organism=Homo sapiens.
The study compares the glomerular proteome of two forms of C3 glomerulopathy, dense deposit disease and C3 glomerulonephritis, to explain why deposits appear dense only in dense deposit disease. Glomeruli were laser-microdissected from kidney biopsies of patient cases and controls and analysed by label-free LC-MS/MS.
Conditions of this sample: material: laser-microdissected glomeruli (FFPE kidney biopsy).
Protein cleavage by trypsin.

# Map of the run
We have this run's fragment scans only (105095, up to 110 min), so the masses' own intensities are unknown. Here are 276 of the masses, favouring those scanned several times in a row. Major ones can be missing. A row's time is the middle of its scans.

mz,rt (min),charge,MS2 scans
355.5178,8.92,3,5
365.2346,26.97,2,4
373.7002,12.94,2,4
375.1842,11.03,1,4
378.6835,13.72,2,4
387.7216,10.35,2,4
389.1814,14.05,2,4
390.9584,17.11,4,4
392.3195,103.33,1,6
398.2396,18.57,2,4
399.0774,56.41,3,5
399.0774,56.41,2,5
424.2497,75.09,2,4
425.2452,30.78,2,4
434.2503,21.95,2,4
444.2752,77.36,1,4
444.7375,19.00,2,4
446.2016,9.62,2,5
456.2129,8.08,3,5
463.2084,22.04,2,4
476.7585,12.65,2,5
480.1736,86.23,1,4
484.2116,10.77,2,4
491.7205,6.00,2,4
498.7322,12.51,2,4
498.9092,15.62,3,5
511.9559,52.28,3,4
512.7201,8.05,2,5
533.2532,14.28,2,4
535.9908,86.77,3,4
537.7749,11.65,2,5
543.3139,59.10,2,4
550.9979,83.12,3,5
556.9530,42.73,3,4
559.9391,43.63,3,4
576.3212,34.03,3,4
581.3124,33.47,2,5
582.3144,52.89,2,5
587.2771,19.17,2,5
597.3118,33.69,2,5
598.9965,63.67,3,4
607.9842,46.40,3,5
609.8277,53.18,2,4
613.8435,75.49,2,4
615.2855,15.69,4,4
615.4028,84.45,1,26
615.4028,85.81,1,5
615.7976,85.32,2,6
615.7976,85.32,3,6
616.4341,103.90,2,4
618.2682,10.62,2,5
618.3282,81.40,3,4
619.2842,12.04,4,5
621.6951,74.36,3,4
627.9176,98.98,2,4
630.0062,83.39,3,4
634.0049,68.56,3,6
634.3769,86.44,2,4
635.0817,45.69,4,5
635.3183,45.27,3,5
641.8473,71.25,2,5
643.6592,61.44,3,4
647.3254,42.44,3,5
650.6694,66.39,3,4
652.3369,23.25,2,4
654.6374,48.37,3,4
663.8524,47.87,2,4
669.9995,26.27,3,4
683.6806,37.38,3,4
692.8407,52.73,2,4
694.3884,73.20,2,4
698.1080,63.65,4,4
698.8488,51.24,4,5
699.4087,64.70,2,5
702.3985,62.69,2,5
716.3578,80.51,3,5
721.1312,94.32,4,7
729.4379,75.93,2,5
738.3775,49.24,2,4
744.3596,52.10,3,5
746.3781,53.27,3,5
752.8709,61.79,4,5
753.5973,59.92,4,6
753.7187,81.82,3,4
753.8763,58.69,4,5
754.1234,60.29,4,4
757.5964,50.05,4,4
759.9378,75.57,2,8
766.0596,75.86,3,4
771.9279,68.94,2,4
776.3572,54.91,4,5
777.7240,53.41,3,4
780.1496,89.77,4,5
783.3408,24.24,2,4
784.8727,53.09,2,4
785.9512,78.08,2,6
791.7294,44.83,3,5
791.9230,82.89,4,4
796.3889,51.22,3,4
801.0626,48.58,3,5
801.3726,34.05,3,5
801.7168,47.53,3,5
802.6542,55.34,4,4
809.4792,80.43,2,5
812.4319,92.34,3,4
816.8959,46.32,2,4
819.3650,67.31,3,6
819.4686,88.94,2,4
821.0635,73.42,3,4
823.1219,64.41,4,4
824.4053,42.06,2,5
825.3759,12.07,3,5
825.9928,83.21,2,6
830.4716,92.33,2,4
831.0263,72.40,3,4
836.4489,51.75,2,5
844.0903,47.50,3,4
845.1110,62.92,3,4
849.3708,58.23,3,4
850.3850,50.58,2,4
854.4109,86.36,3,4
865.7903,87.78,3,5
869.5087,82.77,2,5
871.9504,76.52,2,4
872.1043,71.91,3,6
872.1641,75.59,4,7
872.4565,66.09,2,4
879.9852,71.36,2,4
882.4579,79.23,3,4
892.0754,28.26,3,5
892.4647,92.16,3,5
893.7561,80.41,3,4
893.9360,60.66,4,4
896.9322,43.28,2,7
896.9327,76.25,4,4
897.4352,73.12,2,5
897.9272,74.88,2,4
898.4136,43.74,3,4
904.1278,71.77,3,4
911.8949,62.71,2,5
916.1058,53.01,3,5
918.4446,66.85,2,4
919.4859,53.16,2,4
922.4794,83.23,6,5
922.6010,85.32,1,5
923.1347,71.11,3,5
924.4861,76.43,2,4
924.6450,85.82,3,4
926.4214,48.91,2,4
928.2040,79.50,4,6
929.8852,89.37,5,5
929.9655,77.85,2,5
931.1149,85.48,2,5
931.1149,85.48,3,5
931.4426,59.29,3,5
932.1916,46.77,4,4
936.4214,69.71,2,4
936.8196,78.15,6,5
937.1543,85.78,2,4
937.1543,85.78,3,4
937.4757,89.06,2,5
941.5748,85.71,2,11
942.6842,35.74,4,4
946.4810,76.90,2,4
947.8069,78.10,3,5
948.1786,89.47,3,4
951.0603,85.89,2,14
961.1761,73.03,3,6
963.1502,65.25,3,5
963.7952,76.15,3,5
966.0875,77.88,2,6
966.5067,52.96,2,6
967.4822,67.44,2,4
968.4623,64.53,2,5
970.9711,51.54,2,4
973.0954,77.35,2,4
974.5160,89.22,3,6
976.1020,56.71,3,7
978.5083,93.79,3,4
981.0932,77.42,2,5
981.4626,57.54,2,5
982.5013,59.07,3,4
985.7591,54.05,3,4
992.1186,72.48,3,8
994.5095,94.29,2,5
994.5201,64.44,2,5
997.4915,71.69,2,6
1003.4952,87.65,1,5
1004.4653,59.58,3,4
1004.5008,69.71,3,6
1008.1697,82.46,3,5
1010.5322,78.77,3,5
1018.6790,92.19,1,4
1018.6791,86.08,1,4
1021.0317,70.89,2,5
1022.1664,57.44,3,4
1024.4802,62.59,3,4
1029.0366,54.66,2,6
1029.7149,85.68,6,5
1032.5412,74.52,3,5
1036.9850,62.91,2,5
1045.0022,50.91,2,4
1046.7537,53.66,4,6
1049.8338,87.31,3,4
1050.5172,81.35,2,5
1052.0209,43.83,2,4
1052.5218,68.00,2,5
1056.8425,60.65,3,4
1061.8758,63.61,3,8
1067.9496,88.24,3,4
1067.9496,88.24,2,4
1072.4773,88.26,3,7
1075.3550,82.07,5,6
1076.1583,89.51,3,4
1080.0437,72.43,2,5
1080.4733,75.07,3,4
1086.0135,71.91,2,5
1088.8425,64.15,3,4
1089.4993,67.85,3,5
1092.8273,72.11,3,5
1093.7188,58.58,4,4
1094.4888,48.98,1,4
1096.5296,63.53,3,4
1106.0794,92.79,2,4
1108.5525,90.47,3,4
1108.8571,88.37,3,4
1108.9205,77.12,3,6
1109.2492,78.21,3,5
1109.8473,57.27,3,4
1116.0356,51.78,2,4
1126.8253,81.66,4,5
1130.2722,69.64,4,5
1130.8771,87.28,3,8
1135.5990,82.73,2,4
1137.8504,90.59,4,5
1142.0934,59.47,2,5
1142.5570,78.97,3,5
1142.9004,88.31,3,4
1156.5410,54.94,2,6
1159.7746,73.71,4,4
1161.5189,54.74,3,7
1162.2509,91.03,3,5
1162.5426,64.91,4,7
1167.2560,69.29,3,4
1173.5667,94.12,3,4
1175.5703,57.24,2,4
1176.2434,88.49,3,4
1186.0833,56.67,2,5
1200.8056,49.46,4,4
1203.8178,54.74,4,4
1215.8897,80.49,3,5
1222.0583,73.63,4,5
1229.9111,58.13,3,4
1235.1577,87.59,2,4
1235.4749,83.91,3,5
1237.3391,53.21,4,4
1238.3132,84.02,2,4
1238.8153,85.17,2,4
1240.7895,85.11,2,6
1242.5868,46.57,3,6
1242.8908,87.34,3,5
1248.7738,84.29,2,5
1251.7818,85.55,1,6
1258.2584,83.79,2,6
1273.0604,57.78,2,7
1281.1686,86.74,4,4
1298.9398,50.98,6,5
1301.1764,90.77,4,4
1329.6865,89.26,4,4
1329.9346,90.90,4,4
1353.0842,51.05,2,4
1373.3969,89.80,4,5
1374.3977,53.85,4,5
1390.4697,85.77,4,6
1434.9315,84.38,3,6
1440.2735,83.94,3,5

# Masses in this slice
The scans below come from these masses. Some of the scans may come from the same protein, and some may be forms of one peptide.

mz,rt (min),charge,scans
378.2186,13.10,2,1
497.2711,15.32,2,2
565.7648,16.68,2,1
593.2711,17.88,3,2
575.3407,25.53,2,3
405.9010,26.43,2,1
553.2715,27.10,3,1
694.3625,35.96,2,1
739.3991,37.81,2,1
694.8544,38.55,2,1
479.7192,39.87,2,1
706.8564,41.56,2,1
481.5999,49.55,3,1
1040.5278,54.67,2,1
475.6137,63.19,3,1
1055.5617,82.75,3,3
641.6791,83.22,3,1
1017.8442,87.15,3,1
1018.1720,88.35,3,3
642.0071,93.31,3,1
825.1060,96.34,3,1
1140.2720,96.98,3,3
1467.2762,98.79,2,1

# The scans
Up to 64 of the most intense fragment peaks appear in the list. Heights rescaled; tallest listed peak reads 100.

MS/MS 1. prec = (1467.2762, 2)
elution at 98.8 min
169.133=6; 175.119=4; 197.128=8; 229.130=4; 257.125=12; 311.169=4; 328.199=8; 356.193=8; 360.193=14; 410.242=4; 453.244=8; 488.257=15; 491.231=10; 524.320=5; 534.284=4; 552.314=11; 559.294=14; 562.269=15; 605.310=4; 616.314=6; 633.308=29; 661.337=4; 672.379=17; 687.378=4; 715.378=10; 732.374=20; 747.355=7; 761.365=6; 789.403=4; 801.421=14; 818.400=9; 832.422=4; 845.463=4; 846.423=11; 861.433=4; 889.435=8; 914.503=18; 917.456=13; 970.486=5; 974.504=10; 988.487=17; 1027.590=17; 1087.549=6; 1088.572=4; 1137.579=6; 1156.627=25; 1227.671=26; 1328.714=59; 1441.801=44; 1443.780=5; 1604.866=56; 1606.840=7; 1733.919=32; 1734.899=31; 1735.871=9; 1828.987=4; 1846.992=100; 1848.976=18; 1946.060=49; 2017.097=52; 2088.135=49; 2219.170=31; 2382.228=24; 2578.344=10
Identified fragments: y1 175.119, y5 488.257, y6 559.294, y7 672.379, y8 801.421, y9 914.503, y10 1027.590, y11 1156.627, y12 1227.671, y13 1328.714, y14 1441.801, y15 1604.866, y16 1733.919, y17 1846.992, y18 1946.060, y19 2017.097, y20 2088.135, y21 2219.170, y22 2382.228, y24 2578.344, b5 356.193, b6 453.244, b7 552.314, b8 715.378, b9 846.423, b10 917.456, b11 988.487, y2-NH3 229.130, y17-H2O 1828.987, b11-H2O 970.486, a5 328.199, a7 524.320, a8 687.378, int(PV-CO) 169.133, int(PV) 197.128, int(NAA) 257.125, int(PVY) 360.193, int(PVYM) 491.231, int(PVYMA) 562.269, int(PVYMAA) 633.308
Putative IDs:
* VGAGAPVYMAAVLEYLTAEILELAGNAAR (99%)

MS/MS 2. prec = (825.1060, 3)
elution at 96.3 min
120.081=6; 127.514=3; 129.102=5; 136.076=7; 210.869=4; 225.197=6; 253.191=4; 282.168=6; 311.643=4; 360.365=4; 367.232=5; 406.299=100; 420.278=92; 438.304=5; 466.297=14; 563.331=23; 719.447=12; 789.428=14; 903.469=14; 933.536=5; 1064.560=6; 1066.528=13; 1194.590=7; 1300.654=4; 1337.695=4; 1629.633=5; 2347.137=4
Identified fragments: y5 563.331, y5²⁺ 282.168, y7 789.428, y8 903.469, y9 1066.528, y10 1194.590, b2 253.191, b4 367.232, b5 466.297, b8-H2O 719.447, a2 225.197, imm Y 136.076
Putative IDs:
* [Delta:H(2)C(2)]-ILGGVISAISEAAAQYNPEPPPPR (40%)

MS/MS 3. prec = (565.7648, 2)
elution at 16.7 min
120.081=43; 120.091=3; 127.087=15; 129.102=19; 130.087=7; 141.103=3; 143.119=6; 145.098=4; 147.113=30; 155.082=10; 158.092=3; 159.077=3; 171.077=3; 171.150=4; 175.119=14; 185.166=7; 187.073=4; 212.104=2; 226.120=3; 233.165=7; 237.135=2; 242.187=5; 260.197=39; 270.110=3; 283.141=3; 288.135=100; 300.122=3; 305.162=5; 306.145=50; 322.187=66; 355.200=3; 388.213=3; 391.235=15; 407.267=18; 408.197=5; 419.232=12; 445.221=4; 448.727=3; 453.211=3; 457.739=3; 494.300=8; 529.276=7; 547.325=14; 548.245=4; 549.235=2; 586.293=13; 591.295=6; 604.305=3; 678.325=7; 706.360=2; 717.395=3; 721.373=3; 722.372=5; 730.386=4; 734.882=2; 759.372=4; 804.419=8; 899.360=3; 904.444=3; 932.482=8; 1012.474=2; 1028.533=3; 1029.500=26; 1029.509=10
Identified fragments: y1 175.119, y2 322.187, y5 591.295, y6 678.325, y7²⁺ 408.197, y8²⁺ 457.739, y9 1029.500, b4 453.211, y1-NH3 158.092, y2-NH3 305.162, y8-H2O²⁺ 448.727, int(PGN[Deamidated]) 270.110, imm F 120.081
Putative IDs:
* TDVHSPGN[Deamidated]FR (99%)

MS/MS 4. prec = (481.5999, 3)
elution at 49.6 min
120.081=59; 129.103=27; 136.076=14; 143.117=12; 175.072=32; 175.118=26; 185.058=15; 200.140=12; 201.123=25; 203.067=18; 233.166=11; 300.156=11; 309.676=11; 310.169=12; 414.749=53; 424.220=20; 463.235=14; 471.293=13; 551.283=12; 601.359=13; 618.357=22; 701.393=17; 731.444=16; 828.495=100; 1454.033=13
Identified fragments: y1 175.118, y5 618.357, y6 731.444, y7 828.495, y7²⁺ 414.749, y8²⁺ 471.293, b2 203.067, y3-NH3²⁺ 200.140, b2-H2O 185.058, a2 175.072, int(SL) 201.123, int(ADL) 300.156
Putative IDs:
* DSADLLPLDSLKR (99%)

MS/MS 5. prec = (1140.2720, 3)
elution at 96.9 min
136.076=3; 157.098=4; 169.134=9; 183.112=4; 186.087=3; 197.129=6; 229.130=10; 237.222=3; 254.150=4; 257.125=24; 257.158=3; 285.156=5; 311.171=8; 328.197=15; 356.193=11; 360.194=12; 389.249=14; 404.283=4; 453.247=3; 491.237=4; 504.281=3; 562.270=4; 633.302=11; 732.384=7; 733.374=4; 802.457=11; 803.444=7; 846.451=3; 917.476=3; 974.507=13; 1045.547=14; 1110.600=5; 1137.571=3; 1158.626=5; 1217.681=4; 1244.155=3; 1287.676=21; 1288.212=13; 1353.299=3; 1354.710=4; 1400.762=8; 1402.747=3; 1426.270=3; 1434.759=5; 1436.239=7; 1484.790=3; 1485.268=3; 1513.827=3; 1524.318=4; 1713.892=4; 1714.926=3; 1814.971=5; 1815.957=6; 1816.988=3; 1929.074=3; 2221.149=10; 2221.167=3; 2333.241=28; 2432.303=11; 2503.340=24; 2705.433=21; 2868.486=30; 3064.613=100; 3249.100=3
Identified fragments: y3 389.249, y4 504.281, y7 802.457, b2 157.098, b4 285.156, b5 356.193, b6 453.247, b25 2503.340, a5 328.197, imm Y 136.076
Putative IDs:
* VGAGAPVYMAAVLEYLTAEILELAGNAARDNKK (90%)

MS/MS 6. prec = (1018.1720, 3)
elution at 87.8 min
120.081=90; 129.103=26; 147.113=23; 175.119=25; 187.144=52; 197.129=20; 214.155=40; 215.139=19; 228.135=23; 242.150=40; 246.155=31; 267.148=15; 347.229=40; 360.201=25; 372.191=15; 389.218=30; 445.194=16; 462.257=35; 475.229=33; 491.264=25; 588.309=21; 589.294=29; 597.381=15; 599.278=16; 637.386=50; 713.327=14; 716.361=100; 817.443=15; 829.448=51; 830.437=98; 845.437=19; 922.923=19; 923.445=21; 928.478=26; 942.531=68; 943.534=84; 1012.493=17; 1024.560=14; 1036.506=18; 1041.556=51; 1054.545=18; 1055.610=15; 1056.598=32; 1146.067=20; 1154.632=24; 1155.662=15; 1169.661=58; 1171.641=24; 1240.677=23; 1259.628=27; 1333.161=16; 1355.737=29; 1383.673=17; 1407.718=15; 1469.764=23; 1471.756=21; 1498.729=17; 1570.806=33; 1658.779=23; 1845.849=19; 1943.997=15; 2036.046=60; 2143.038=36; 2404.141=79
Identified fragments: y1 147.113, y3 347.229, y4 462.257, y13 1498.729, y14 1658.779, y15²⁺ 922.923, y17²⁺ 1036.506, y18 2143.038, y20 2404.141, b2 242.150, b3 389.218, y1-H2O 129.103, b3-NH3 372.191, a2 214.155, p-NH3³⁺ 1012.493, imm F 120.081
Putative IDs:
* QLFFLNFAQVWC[Carbamidomethyl]GTYRPEYAVN[Deamidated]SIK (90%)

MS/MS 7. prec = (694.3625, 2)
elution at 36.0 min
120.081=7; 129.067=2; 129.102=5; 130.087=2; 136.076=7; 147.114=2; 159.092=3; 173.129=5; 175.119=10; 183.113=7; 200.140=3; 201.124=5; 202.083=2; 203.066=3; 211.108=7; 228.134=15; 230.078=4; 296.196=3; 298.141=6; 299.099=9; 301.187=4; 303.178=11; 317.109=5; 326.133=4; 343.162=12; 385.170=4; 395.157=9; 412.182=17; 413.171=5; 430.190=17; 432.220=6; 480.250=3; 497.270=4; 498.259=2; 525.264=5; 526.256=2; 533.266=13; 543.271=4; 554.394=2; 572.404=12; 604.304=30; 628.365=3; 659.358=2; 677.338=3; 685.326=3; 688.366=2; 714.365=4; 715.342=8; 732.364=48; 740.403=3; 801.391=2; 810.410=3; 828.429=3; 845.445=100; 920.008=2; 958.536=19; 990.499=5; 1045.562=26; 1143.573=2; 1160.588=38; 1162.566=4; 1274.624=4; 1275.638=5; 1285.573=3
Identified fragments: y1 175.119, y2 303.178, y3 432.220, y4 533.266, y5 604.304, y6 732.364, y7 845.445, y8 958.536, y9 1045.562, y10 1160.588, y11 1274.624, b2 228.134, b3 343.162, b4 430.190, b5 543.271, y6-NH3 715.342, y7-NH3 828.429, y10-NH3 1143.573, b2-NH3 211.108, b3-NH3 326.133, b4-H2O 412.182, b4-NH3 413.171, b5-H2O 525.264, b5-NH3 526.256, a2 200.140, int(SI-CO) 173.129, int(SI-H2O) 183.113, int(SI) 201.124, int(ND-CO) 202.083, int(DS) 203.066, int(ND) 230.078, int(NDS-H2O) 299.099, int(NDS) 317.109, y11+i 1275.638
Putative IDs:
* LNDSILQATEQR (99%)

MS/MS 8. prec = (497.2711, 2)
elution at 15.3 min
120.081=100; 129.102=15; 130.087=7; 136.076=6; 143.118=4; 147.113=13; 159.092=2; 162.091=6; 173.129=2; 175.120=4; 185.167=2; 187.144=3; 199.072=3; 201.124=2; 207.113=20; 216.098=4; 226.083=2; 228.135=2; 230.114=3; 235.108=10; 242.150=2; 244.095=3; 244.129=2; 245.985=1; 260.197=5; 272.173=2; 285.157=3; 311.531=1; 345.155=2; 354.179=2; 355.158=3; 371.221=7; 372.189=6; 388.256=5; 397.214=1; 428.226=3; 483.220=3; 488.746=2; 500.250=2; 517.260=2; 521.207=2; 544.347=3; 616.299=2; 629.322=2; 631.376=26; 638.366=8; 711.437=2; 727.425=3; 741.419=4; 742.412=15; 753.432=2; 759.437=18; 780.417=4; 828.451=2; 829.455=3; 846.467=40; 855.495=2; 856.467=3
Identified fragments: y1 147.113, y2 260.197, y3 388.256, y4 544.347, y5 631.376, y6 759.437, y7 846.467, b2 235.108, y1-H2O 129.102, y1-NH3 130.087, y6-H2O 741.419, y6-NH3 742.412, y6-H2O²⁺ 371.221, y7-H2O 828.451, b3-H2O 345.155, a2 207.113, int(SQ) 216.098, int(QL) 242.150, int(SK[Formyl]) 244.129, int(K[Formyl]Q) 285.157, int(QSK[Formyl]-H2O) 354.179, int(QSK[Formyl]) 372.189, int(QSK[Formyl]Q) 500.250, imm F 120.081
Putative IDs:
* FSQSK[Formyl]QLK (90%)

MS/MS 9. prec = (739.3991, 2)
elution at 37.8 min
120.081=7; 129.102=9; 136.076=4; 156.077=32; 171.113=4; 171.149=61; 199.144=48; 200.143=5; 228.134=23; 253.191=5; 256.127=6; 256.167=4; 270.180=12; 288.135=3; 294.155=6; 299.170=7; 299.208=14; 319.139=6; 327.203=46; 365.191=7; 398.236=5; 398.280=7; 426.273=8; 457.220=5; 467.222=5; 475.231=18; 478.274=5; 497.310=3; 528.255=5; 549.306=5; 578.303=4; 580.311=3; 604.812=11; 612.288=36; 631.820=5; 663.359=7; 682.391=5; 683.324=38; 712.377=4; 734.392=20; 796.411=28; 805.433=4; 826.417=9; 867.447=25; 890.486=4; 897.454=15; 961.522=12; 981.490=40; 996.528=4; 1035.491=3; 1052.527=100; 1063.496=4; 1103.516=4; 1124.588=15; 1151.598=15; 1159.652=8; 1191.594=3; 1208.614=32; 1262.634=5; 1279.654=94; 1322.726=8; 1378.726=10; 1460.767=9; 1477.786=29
Identified fragments: y1 156.077, y2 319.139, y3 475.231, y4 612.288, y5 683.324, y6 796.411, y7 867.447, y8 981.490, y9 1052.527, y10 1151.598, y11 1208.614, y11²⁺ 604.812, y12 1279.654, y13 1378.726, b2 199.144, b3 270.180, b4 327.203, b5 426.273, b6 497.310, b8 682.391, b12 1159.652, b13 1322.726, y3-H2O 457.220, y9-NH3 1035.491, y11-NH3 1191.594, y12-NH3 1262.634, y12-NH3²⁺ 631.820, a2 171.149, a4 299.208, p 1477.786, int(VA) 171.113, int(VAG) 228.134, int(ALA) 256.167, int(HK[Formyl]) 294.155, int(NAL) 299.170, int(AHK[Formyl]) 365.191, int(LAHK[Formyl]) 478.274, int(AHK[Formyl]Y) 528.255, imm Y 136.076
Putative IDs:
* VVAGVANALAHK[Formyl]YH (90%)

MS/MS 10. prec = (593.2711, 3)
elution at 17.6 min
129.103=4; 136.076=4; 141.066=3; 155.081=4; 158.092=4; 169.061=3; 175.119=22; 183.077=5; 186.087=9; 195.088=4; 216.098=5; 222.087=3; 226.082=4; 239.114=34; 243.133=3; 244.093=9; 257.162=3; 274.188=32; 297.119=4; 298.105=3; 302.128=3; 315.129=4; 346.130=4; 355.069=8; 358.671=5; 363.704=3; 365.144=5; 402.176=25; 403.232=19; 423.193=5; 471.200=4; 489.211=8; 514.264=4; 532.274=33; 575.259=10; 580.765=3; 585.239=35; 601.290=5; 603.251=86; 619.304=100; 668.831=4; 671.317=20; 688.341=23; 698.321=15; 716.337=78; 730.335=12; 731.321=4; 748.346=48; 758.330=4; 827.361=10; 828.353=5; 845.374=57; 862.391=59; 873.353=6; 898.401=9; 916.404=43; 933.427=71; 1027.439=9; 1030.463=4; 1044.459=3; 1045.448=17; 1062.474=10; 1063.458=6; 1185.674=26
Identified fragments: y1 175.119, y2 274.188, y3 403.232, y4 532.274, y5 619.304, y6 748.346, y7 862.391, y8 933.427, y9 1062.474, b2 239.114, b3 402.176, b4 489.211, b5 603.251, b5²⁺ 302.128, b6 716.337, b6²⁺ 358.671, b7 845.374, b7²⁺ 423.193, b8 916.404, b9 1030.463, y1-NH3 158.092, y2-NH3 257.162, y4-H2O 514.264, y5-H2O 601.290, y6-H2O 730.335, y6-NH3 731.321, y9-H2O 1044.459, y9-NH3 1045.448, b4-H2O 471.200, b5-H2O 585.239, b6-H2O 698.321, b7-H2O 827.361, b7-NH3 828.353, b8-H2O 898.401, a5 575.259, a6 688.341, int(AN) 186.087, int(NE-CO) 216.098, int(NE-H2O) 226.082, int(IE) 243.133, int(NE) 244.093, int(EAN-H2O) 297.119, int(EAN) 315.129, int(YSN) 365.144, imm Y 136.076
Putative IDs:
* THYSNIEANESEEVR (99%)

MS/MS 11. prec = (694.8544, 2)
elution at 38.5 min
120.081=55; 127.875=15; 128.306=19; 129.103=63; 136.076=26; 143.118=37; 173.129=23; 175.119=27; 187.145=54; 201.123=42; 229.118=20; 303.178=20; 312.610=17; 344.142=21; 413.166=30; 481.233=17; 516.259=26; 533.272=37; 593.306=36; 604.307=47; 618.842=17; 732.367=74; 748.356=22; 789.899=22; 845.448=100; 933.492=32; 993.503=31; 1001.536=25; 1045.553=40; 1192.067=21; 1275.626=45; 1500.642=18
Relative to scan 7, the neutral mass is about 0.98 Da heavier. Shared peaks include scan 7's y1, y2, y4, y5, y6, y7 and y9. Moved by the same mass: scan 7's b2 to 229.118, b3 to 344.142, y11 to 1275.626.
Identified fragments: y1 175.119, y2 303.178, y4 533.272, y5 604.307, y6 732.367, y7 845.448, y9 1045.553, y11 1275.626, b2 229.118, b3 344.142, b4-H2O 413.166, a2 201.123
Putative IDs:
* LN[Deamidated]DSILQATEQR (99%)

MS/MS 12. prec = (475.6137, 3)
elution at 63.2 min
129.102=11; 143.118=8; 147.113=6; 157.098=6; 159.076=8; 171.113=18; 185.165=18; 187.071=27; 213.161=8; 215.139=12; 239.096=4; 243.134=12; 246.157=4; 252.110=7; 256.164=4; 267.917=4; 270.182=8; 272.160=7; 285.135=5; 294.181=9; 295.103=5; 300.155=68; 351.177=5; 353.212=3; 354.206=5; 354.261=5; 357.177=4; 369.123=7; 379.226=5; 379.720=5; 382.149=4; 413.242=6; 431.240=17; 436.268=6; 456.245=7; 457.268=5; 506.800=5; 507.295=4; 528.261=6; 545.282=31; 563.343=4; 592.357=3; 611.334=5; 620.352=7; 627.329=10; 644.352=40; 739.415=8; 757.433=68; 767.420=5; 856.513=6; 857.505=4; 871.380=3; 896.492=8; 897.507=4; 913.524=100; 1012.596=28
Identified fragments: y1 147.113, y2 294.181, y3 431.240, y4 545.282, y5 644.352, y6 757.433, y8 913.524, y8²⁺ 457.268, y9 1012.596, y9²⁺ 506.800, y10²⁺ 563.343, b2 171.113, b3 300.155, b4 413.242, y1-H2O 129.102, y4-NH3 528.261, y5-NH3 627.329, y8-NH3 896.492, a2 143.118, a3 272.160, int(VG) 157.098, int(GE-CO) 159.076, int(LV-CO) 185.165, int(GE) 187.071, int(LV) 213.161, int(EL-CO) 215.139, int(EL) 243.134, int(NH) 252.110, int(VGV) 256.164, int(LVG) 270.182, int(HF) 285.135, int(VNH) 351.177
Putative IDs:
* IGELVGVLVNHFK (99%)

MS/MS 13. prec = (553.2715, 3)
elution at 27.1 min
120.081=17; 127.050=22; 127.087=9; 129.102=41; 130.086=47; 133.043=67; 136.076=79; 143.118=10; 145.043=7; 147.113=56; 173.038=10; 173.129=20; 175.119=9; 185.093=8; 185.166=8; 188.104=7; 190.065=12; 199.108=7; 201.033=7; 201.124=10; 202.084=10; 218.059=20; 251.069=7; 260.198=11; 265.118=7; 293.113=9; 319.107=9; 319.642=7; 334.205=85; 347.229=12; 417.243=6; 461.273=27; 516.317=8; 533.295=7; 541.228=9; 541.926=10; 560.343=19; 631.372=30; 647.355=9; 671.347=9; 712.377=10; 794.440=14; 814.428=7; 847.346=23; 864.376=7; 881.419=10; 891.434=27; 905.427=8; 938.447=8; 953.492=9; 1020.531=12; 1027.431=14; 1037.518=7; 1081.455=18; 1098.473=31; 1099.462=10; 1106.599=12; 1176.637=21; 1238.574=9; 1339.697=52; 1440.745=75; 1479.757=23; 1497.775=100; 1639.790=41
Identified fragments: y1 147.113, y2 260.198, y3 347.229, y4 461.273, y5 560.343, y6 631.372, y7 794.440, y9 1020.531, y10 1176.637, y11 1339.697, y12 1440.745, y13 1497.775, b2 218.059, b3 319.107, b5²⁺ 319.642, b7 864.376, b8 1027.431, b9 1098.473, y1-H2O 129.102, y1-NH3 130.086, y12-NH3²⁺ 712.377, y13-H2O 1479.757, b7-NH3 847.346, b9-NH3 1081.455, b9-NH3²⁺ 541.228, a1 133.043, a2 190.065, int(SI-CO) 173.129, int(SI) 201.124, int(NS) 202.084, int(TY) 265.118, int(EY) 293.113, imm Y 136.076
Putative IDs:
* C[Carbamidomethyl]GTYRPEYAVNSIK (99%)

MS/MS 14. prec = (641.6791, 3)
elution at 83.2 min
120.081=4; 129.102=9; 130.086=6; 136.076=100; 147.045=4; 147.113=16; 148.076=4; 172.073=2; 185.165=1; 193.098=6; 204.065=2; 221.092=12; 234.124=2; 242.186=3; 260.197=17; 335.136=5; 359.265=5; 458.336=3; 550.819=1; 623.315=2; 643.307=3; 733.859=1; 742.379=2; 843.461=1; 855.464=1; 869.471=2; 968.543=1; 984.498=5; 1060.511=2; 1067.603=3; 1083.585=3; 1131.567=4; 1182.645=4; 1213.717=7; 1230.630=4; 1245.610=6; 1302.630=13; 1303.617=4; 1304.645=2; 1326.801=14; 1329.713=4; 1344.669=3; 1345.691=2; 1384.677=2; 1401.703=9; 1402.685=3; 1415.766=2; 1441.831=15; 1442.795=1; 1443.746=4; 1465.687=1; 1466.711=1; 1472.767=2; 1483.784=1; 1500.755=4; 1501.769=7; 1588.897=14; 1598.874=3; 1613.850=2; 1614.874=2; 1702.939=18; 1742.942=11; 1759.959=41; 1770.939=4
Identified fragments: y1 147.113, y2 260.197, y3 359.265, y4 458.336, y9²⁺ 550.819, y10 1213.717, y11 1326.801, y12 1441.831, y13 1588.897, y14 1702.939, y15 1759.959, b2 221.092, b3 335.136, b12 1465.687, y1-H2O 129.102, y1-NH3 130.086, y2-H2O 242.186, y14-NH3²⁺ 843.461, y15-NH3 1742.942, a2 193.098, int(GN) 172.073, imm F 120.081, imm Y 136.076
Putative IDs:
* YGNFDILRDELEVVLK (99%)

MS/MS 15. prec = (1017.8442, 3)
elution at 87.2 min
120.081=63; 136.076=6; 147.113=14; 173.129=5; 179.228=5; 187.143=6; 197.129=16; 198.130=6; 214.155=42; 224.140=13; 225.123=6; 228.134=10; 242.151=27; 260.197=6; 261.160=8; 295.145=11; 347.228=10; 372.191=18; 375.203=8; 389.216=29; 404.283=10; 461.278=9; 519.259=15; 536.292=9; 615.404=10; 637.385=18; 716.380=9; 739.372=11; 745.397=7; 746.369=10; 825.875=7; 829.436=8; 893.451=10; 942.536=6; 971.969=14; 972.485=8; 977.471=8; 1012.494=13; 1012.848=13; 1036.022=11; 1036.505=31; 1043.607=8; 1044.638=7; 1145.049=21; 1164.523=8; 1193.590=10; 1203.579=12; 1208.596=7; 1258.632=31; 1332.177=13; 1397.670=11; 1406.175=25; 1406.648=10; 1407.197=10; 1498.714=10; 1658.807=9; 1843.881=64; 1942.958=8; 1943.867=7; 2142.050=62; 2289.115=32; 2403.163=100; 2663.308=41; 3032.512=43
Compared with scan 6, the neutral mass is about 0.98 Da lighter. The peaks in common include scan 6's b2, b3, y1 and y3. Shifted by that mass, divided by the ion's charge: that scan's y4 to 461.278, y17²⁺ to 1036.022, y18 to 2142.050, y20 to 2403.163.
Identified fragments: y1 147.113, y2 260.197, y3 347.228, y4 461.278, y15 1843.881, y16 1942.958, y16²⁺ 971.969, y17²⁺ 1036.022, y18 2142.050, y19 2289.115, y19²⁺ 1145.049, y20 2403.163, y21²⁺ 1258.632, y22 2663.308, y22²⁺ 1332.177, b2 242.151, b3 389.216, b4 536.292, y20-NH3²⁺ 1193.590, b2-H2O 224.140, b2-NH3 225.123, b3-NH3 372.191, b4-NH3 519.259, b6-H2O 745.397, b7-NH3 893.451, a2 214.155, int(LN) 228.134, int(LF) 261.160, int(FF) 295.145, int(FLN) 375.203, imm F 120.081, imm Y 136.076
Putative IDs:
* QLFFLNFAQVWC[Carbamidomethyl]GTYRPEYAVNSIK (99%)

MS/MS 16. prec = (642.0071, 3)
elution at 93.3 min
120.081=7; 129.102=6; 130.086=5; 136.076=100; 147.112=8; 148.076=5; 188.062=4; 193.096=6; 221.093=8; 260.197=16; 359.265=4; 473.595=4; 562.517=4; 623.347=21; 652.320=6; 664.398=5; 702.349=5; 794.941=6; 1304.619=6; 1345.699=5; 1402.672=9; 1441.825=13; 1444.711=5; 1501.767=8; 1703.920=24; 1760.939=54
Identified fragments: y1 147.112, y2 260.197, y3 359.265, y12 1441.825, y14 1703.920, y15 1760.939, b2 221.093, y1-H2O 129.102, y1-NH3 130.086, a2 193.096, imm F 120.081, imm Y 136.076
Putative IDs:
* YGN[Deamidated]FDILRDELEVVLK (40%)

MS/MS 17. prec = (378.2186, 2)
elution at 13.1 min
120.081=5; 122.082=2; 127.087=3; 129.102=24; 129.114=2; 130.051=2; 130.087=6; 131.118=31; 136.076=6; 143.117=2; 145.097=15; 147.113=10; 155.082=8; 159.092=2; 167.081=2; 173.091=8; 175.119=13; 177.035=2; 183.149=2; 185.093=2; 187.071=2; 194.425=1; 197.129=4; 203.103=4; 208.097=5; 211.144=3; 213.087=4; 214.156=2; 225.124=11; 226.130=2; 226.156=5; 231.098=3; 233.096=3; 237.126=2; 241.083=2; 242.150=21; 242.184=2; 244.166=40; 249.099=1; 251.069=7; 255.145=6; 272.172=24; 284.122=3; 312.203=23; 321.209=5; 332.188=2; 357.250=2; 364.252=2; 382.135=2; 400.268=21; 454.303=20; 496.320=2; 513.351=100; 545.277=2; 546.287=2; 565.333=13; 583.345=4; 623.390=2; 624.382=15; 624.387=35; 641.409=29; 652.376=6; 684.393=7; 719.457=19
Identified fragments: y1 147.113, y2 244.166, y3 357.250, y4 454.303, y5 583.345, y6 684.393, b2 173.091, y1-H2O 129.102, y1-NH3 130.087, y2-H2O 226.156, y5-H2O 565.333, b2-H2O 155.082, b3-H2O 284.122, a2 145.097
Putative IDs:
* ATEPLPK (99%)

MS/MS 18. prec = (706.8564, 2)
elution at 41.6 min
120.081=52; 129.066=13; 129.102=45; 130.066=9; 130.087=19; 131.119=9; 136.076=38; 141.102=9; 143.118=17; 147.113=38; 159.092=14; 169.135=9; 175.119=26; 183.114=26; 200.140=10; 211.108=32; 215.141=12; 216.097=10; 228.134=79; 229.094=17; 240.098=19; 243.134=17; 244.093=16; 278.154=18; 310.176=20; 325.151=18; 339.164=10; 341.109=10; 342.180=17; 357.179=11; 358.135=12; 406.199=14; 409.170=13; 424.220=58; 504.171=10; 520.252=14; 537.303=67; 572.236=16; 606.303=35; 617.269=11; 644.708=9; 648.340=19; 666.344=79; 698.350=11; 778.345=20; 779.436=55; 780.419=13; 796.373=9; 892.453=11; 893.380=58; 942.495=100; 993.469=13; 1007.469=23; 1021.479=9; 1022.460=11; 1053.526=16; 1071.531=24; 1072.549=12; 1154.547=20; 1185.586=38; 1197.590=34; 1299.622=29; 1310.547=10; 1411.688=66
Identified fragments: y1 147.113, y2 310.176, y3 424.220, y4 537.303, y5 666.344, y6 779.436, y7 942.495, y8 1071.531, y9 1185.586, y10 1299.622, b2 228.134, b3 342.180, y1-H2O 129.102, y1-NH3 130.087, y5-H2O 648.340, y8-H2O 1053.526, b2-NH3 211.108, b3-NH3 325.151, a2 200.140, p-NH3²⁺ 698.350, int(LE-CO) 215.141, int(NE-CO) 216.097, int(NN) 229.094, int(LE) 243.134, int(NE) 244.093, int(ELN-H2O) 339.164, int(ELN) 357.179, int(NNE) 358.135, int(EYL) 406.199, imm Y 136.076
Putative IDs:
* LNNEYLELNYK (99%)

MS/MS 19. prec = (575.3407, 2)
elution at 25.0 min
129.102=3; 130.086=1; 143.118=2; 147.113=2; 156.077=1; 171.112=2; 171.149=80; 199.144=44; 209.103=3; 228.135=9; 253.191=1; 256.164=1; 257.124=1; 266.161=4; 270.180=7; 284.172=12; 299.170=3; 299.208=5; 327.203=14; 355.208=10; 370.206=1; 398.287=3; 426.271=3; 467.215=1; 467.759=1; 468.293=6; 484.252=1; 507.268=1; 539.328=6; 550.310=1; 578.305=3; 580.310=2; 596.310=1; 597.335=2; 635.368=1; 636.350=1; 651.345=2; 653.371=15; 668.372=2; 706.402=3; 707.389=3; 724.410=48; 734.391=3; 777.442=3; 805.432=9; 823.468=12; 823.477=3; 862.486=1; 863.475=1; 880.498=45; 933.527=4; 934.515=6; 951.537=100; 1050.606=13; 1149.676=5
Compared with scan 9, this peptide measures about 328.12 Da lighter. The peaks in common include scan 9's b2, b3, b4 and b5. Moved by the same mass: that scan's y3 to 147.113 (y1 here), y4 to 284.172 (y2 here), y5 to 355.208 (y3 here), y6 to 468.293 (y4 here), y7 to 539.328 (y5 here).
Identified fragments: y1 147.113, y2 284.172, y3 355.208, y4 468.293, y5 539.328, y6 653.371, y7 724.410, y8 823.477, y9 880.498, y10 951.537, y11 1050.606, b2 199.144, b3 270.180, b4 327.203, b5 426.271, y1-H2O 129.102, y1-NH3 130.086, y2-H2O 266.161, y6-NH3 636.350, y7-NH3 707.389, y9-NH3 863.475, y10-NH3 934.515, y10-NH3²⁺ 467.759, a2 171.149, a4 299.208, p 1149.676, int(VA-CO) 143.118, int(VA) 171.112, int(AH) 209.103, int(VAG) 228.135, int(ALA) 256.164, int(ANA) 257.124, int(NAL) 299.170, int(ANAL) 370.206
Putative IDs:
* VVAGVANALAHK (99%)

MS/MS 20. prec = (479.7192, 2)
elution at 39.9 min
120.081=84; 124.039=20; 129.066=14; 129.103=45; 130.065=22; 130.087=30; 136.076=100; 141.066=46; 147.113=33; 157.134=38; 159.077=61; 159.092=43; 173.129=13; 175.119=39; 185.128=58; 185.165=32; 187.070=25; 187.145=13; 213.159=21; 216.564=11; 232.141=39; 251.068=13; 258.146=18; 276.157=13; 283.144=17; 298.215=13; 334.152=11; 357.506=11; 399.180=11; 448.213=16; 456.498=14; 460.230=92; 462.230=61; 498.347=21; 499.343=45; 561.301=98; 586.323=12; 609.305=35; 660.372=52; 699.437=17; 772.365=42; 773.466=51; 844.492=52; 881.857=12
Identified fragments: y1 147.113, y2 276.157, y3 462.230, y4 609.305, y5 772.365, b2 187.070, y1-H2O 129.103, y1-NH3 130.087, y2-H2O 258.146, a2 159.077, imm F 120.081, imm Y 136.076, imm W 159.092
Putative IDs:
* GEYFWEK (99%)
Another precursor seems to contribute: IALVITDGR (2+, m/z 479.29): y1 175.119, b2 185.128, y2 232.141, b3 298.215, y4 448.213, y5 561.301, y6 660.372, y8 844.492

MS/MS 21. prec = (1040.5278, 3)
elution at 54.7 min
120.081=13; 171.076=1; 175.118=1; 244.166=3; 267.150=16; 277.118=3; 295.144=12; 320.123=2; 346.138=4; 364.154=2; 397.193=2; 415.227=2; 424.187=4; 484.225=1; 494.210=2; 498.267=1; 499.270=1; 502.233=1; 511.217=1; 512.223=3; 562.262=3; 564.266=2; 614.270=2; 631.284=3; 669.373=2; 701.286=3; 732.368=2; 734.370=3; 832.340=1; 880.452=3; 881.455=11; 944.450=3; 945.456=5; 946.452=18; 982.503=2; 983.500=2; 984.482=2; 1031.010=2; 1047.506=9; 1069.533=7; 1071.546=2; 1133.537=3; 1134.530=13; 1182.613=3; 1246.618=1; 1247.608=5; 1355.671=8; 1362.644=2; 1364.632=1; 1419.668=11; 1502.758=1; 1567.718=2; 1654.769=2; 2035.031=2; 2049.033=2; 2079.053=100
Identified fragments: y18 2079.053, y23²⁺ 1246.618, b9 881.455, b10 982.503, b16²⁺ 732.368, y18-H2O²⁺ 1031.010, b14-NH3 1247.608, imm F 120.081, b10+i 983.500
Putative IDs:
* DLPSGRPGTTGPAGAQYTPHSHQFPRTRK selected as M+2 (55%)

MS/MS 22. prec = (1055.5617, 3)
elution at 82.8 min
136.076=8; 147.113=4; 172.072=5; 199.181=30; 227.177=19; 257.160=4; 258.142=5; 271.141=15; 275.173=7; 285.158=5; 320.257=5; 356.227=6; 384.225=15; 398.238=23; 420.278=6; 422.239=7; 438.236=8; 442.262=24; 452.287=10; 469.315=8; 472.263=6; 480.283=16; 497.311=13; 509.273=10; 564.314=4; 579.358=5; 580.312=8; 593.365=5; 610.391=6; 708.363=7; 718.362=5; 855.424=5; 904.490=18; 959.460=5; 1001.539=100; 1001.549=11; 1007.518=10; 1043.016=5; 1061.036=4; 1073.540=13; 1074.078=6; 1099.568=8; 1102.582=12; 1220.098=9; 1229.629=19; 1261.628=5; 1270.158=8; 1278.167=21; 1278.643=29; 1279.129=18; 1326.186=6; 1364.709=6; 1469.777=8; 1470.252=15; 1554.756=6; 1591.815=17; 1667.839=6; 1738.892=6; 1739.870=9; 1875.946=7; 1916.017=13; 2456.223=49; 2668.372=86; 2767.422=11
Identified fragments: y1 147.113, y2 275.173, y3 438.236, y4 509.273, y5 580.312, y6 708.363, y8 904.490, y9 1001.539, y10 1102.582, y14 1591.815, y15 1738.892, y16 1875.946, y21 2456.223, y22²⁺ 1278.167, y23 2668.372, y24 2767.422, y26²⁺ 1469.777, b2 227.177, b4 398.238, b5 497.311, b6 610.391, b17 1916.017, y2-H2O 257.160, y2-NH3 258.142, y21-NH3²⁺ 1220.098, y23-NH3²⁺ 1326.186, b5-NH3 480.283, b6-NH3 593.365, b19-NH3²⁺ 1074.078, a2 199.181, a5 469.315, int(GN) 172.072, int(GNV) 271.141, int(LGN) 285.158, int(LGNV) 384.225, int(PPVQ) 422.239, int(VLVC[Carbamidomethyl]) 472.263, int(PPVQAA) 564.314, imm Y 136.076
Putative IDs:
* LLGNVLVC[Carbamidomethyl]VLAHHFGK[Formyl]EFTPPVQAAYQK (85%)

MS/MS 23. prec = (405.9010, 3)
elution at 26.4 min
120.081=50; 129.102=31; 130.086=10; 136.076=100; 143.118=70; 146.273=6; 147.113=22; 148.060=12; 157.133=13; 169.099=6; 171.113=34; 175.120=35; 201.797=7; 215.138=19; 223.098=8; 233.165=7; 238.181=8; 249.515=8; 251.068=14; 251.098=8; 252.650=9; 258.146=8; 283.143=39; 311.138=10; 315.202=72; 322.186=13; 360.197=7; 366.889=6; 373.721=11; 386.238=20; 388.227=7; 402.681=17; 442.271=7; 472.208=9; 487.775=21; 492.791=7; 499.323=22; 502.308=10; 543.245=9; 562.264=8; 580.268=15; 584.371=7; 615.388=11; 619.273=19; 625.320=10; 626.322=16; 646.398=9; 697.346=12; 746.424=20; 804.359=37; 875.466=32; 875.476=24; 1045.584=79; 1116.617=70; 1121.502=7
Identified fragments: y1 175.120, y3 360.197, y4 502.308, y5 615.388, y6 746.424, y6²⁺ 373.721, y7 875.476, y8²⁺ 487.775, y9 1045.584, y10 1116.617, b2 171.113, a2 143.118
Putative IDs:
* VAAVEMLK[Methyl]GQR (90%)

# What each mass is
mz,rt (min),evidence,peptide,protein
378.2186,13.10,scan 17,ATEPLPK,GATM
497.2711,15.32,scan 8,FSQSK[Formyl]QLK,MME
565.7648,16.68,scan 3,TDVHSPGN[Deamidated]FR,MME
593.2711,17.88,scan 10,THYSNIEANESEEVR,CAPNS1
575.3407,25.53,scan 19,VVAGVANALAHK,HBB (or a close relative)
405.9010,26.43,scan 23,VAAVEMLK[Methyl]GQR,MYO1D
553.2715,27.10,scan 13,C[Carbamidomethyl]GTYRPEYAVNSIK,MME
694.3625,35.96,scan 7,LNDSILQATEQR,DSP
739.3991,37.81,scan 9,VVAGVANALAHK[Formyl]YH,HBB (or a close relative)
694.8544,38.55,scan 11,LN[Deamidated]DSILQATEQR,DSP
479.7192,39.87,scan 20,GEYFWEK,VWF
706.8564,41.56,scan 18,LNNEYLELNYK,MME
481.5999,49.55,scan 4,DSADLLPLDSLKR,NRIP2
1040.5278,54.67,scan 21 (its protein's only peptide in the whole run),DLPSGRPGTTGPAGAQYTPHSHQFPRTRK selected as M+2 (uncertain),"RPTOR, if the peptide is right (rests on one peptide)"
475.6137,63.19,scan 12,IGELVGVLVNHFK,MYO1D
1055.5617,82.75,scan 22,LLGNVLVC[Carbamidomethyl]VLAHHFGK[Formyl]EFTPPVQAAYQK,HBB (or a close relative)
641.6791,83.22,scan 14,YGNFDILRDELEVVLK,MME
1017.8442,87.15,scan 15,QLFFLNFAQVWC[Carbamidomethyl]GTYRPEYAVNSIK,MME
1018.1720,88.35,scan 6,QLFFLNFAQVWC[Carbamidomethyl]GTYRPEYAVN[Deamidated]SIK,MME
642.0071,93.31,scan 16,YGN[Deamidated]FDILRDELEVVLK (only a guess),"MME, if the peptide is right"
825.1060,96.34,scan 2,[Delta:H(2)C(2)]-ILGGVISAISEAAAQYNPEPPPPR (only a guess),"CAPNS1, if the peptide is right"
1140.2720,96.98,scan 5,VGAGAPVYMAAVLEYLTAEILELAGNAARDNKK,H2AC18 (or a close relative)
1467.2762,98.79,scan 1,VGAGAPVYMAAVLEYLTAEILELAGNAAR,H2AC18 (or a close relative)

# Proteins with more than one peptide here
- Scans 1 and 5: 2 peptides of Histone H2A type 2-A (H2AC18, Q6FI13). These scans cover residues 44-76 of its 130 residues. Each could also come from a close relative.
- Scans 3, 6, 8, 13, 14, 15 and 18: 6 peptides of Neprilysin (MME, P08473). These scans cover residues 104-119, 493-503, 517-524 and 684-718 of its 750 residues. Scan 16 may belong here too.
- Scans 9, 19 and 22: 3 peptides of Hemoglobin subunit beta (HBB, P68871). These scans cover residues 106-147 of its 147 residues. 2 of the peptides could also come from a close relative.
- Scans 12 and 23: 2 peptides of Unconventional myosin-Id (MYO1D, O94832). These scans cover residues 804-814 and 942-954 of its 1006 residues.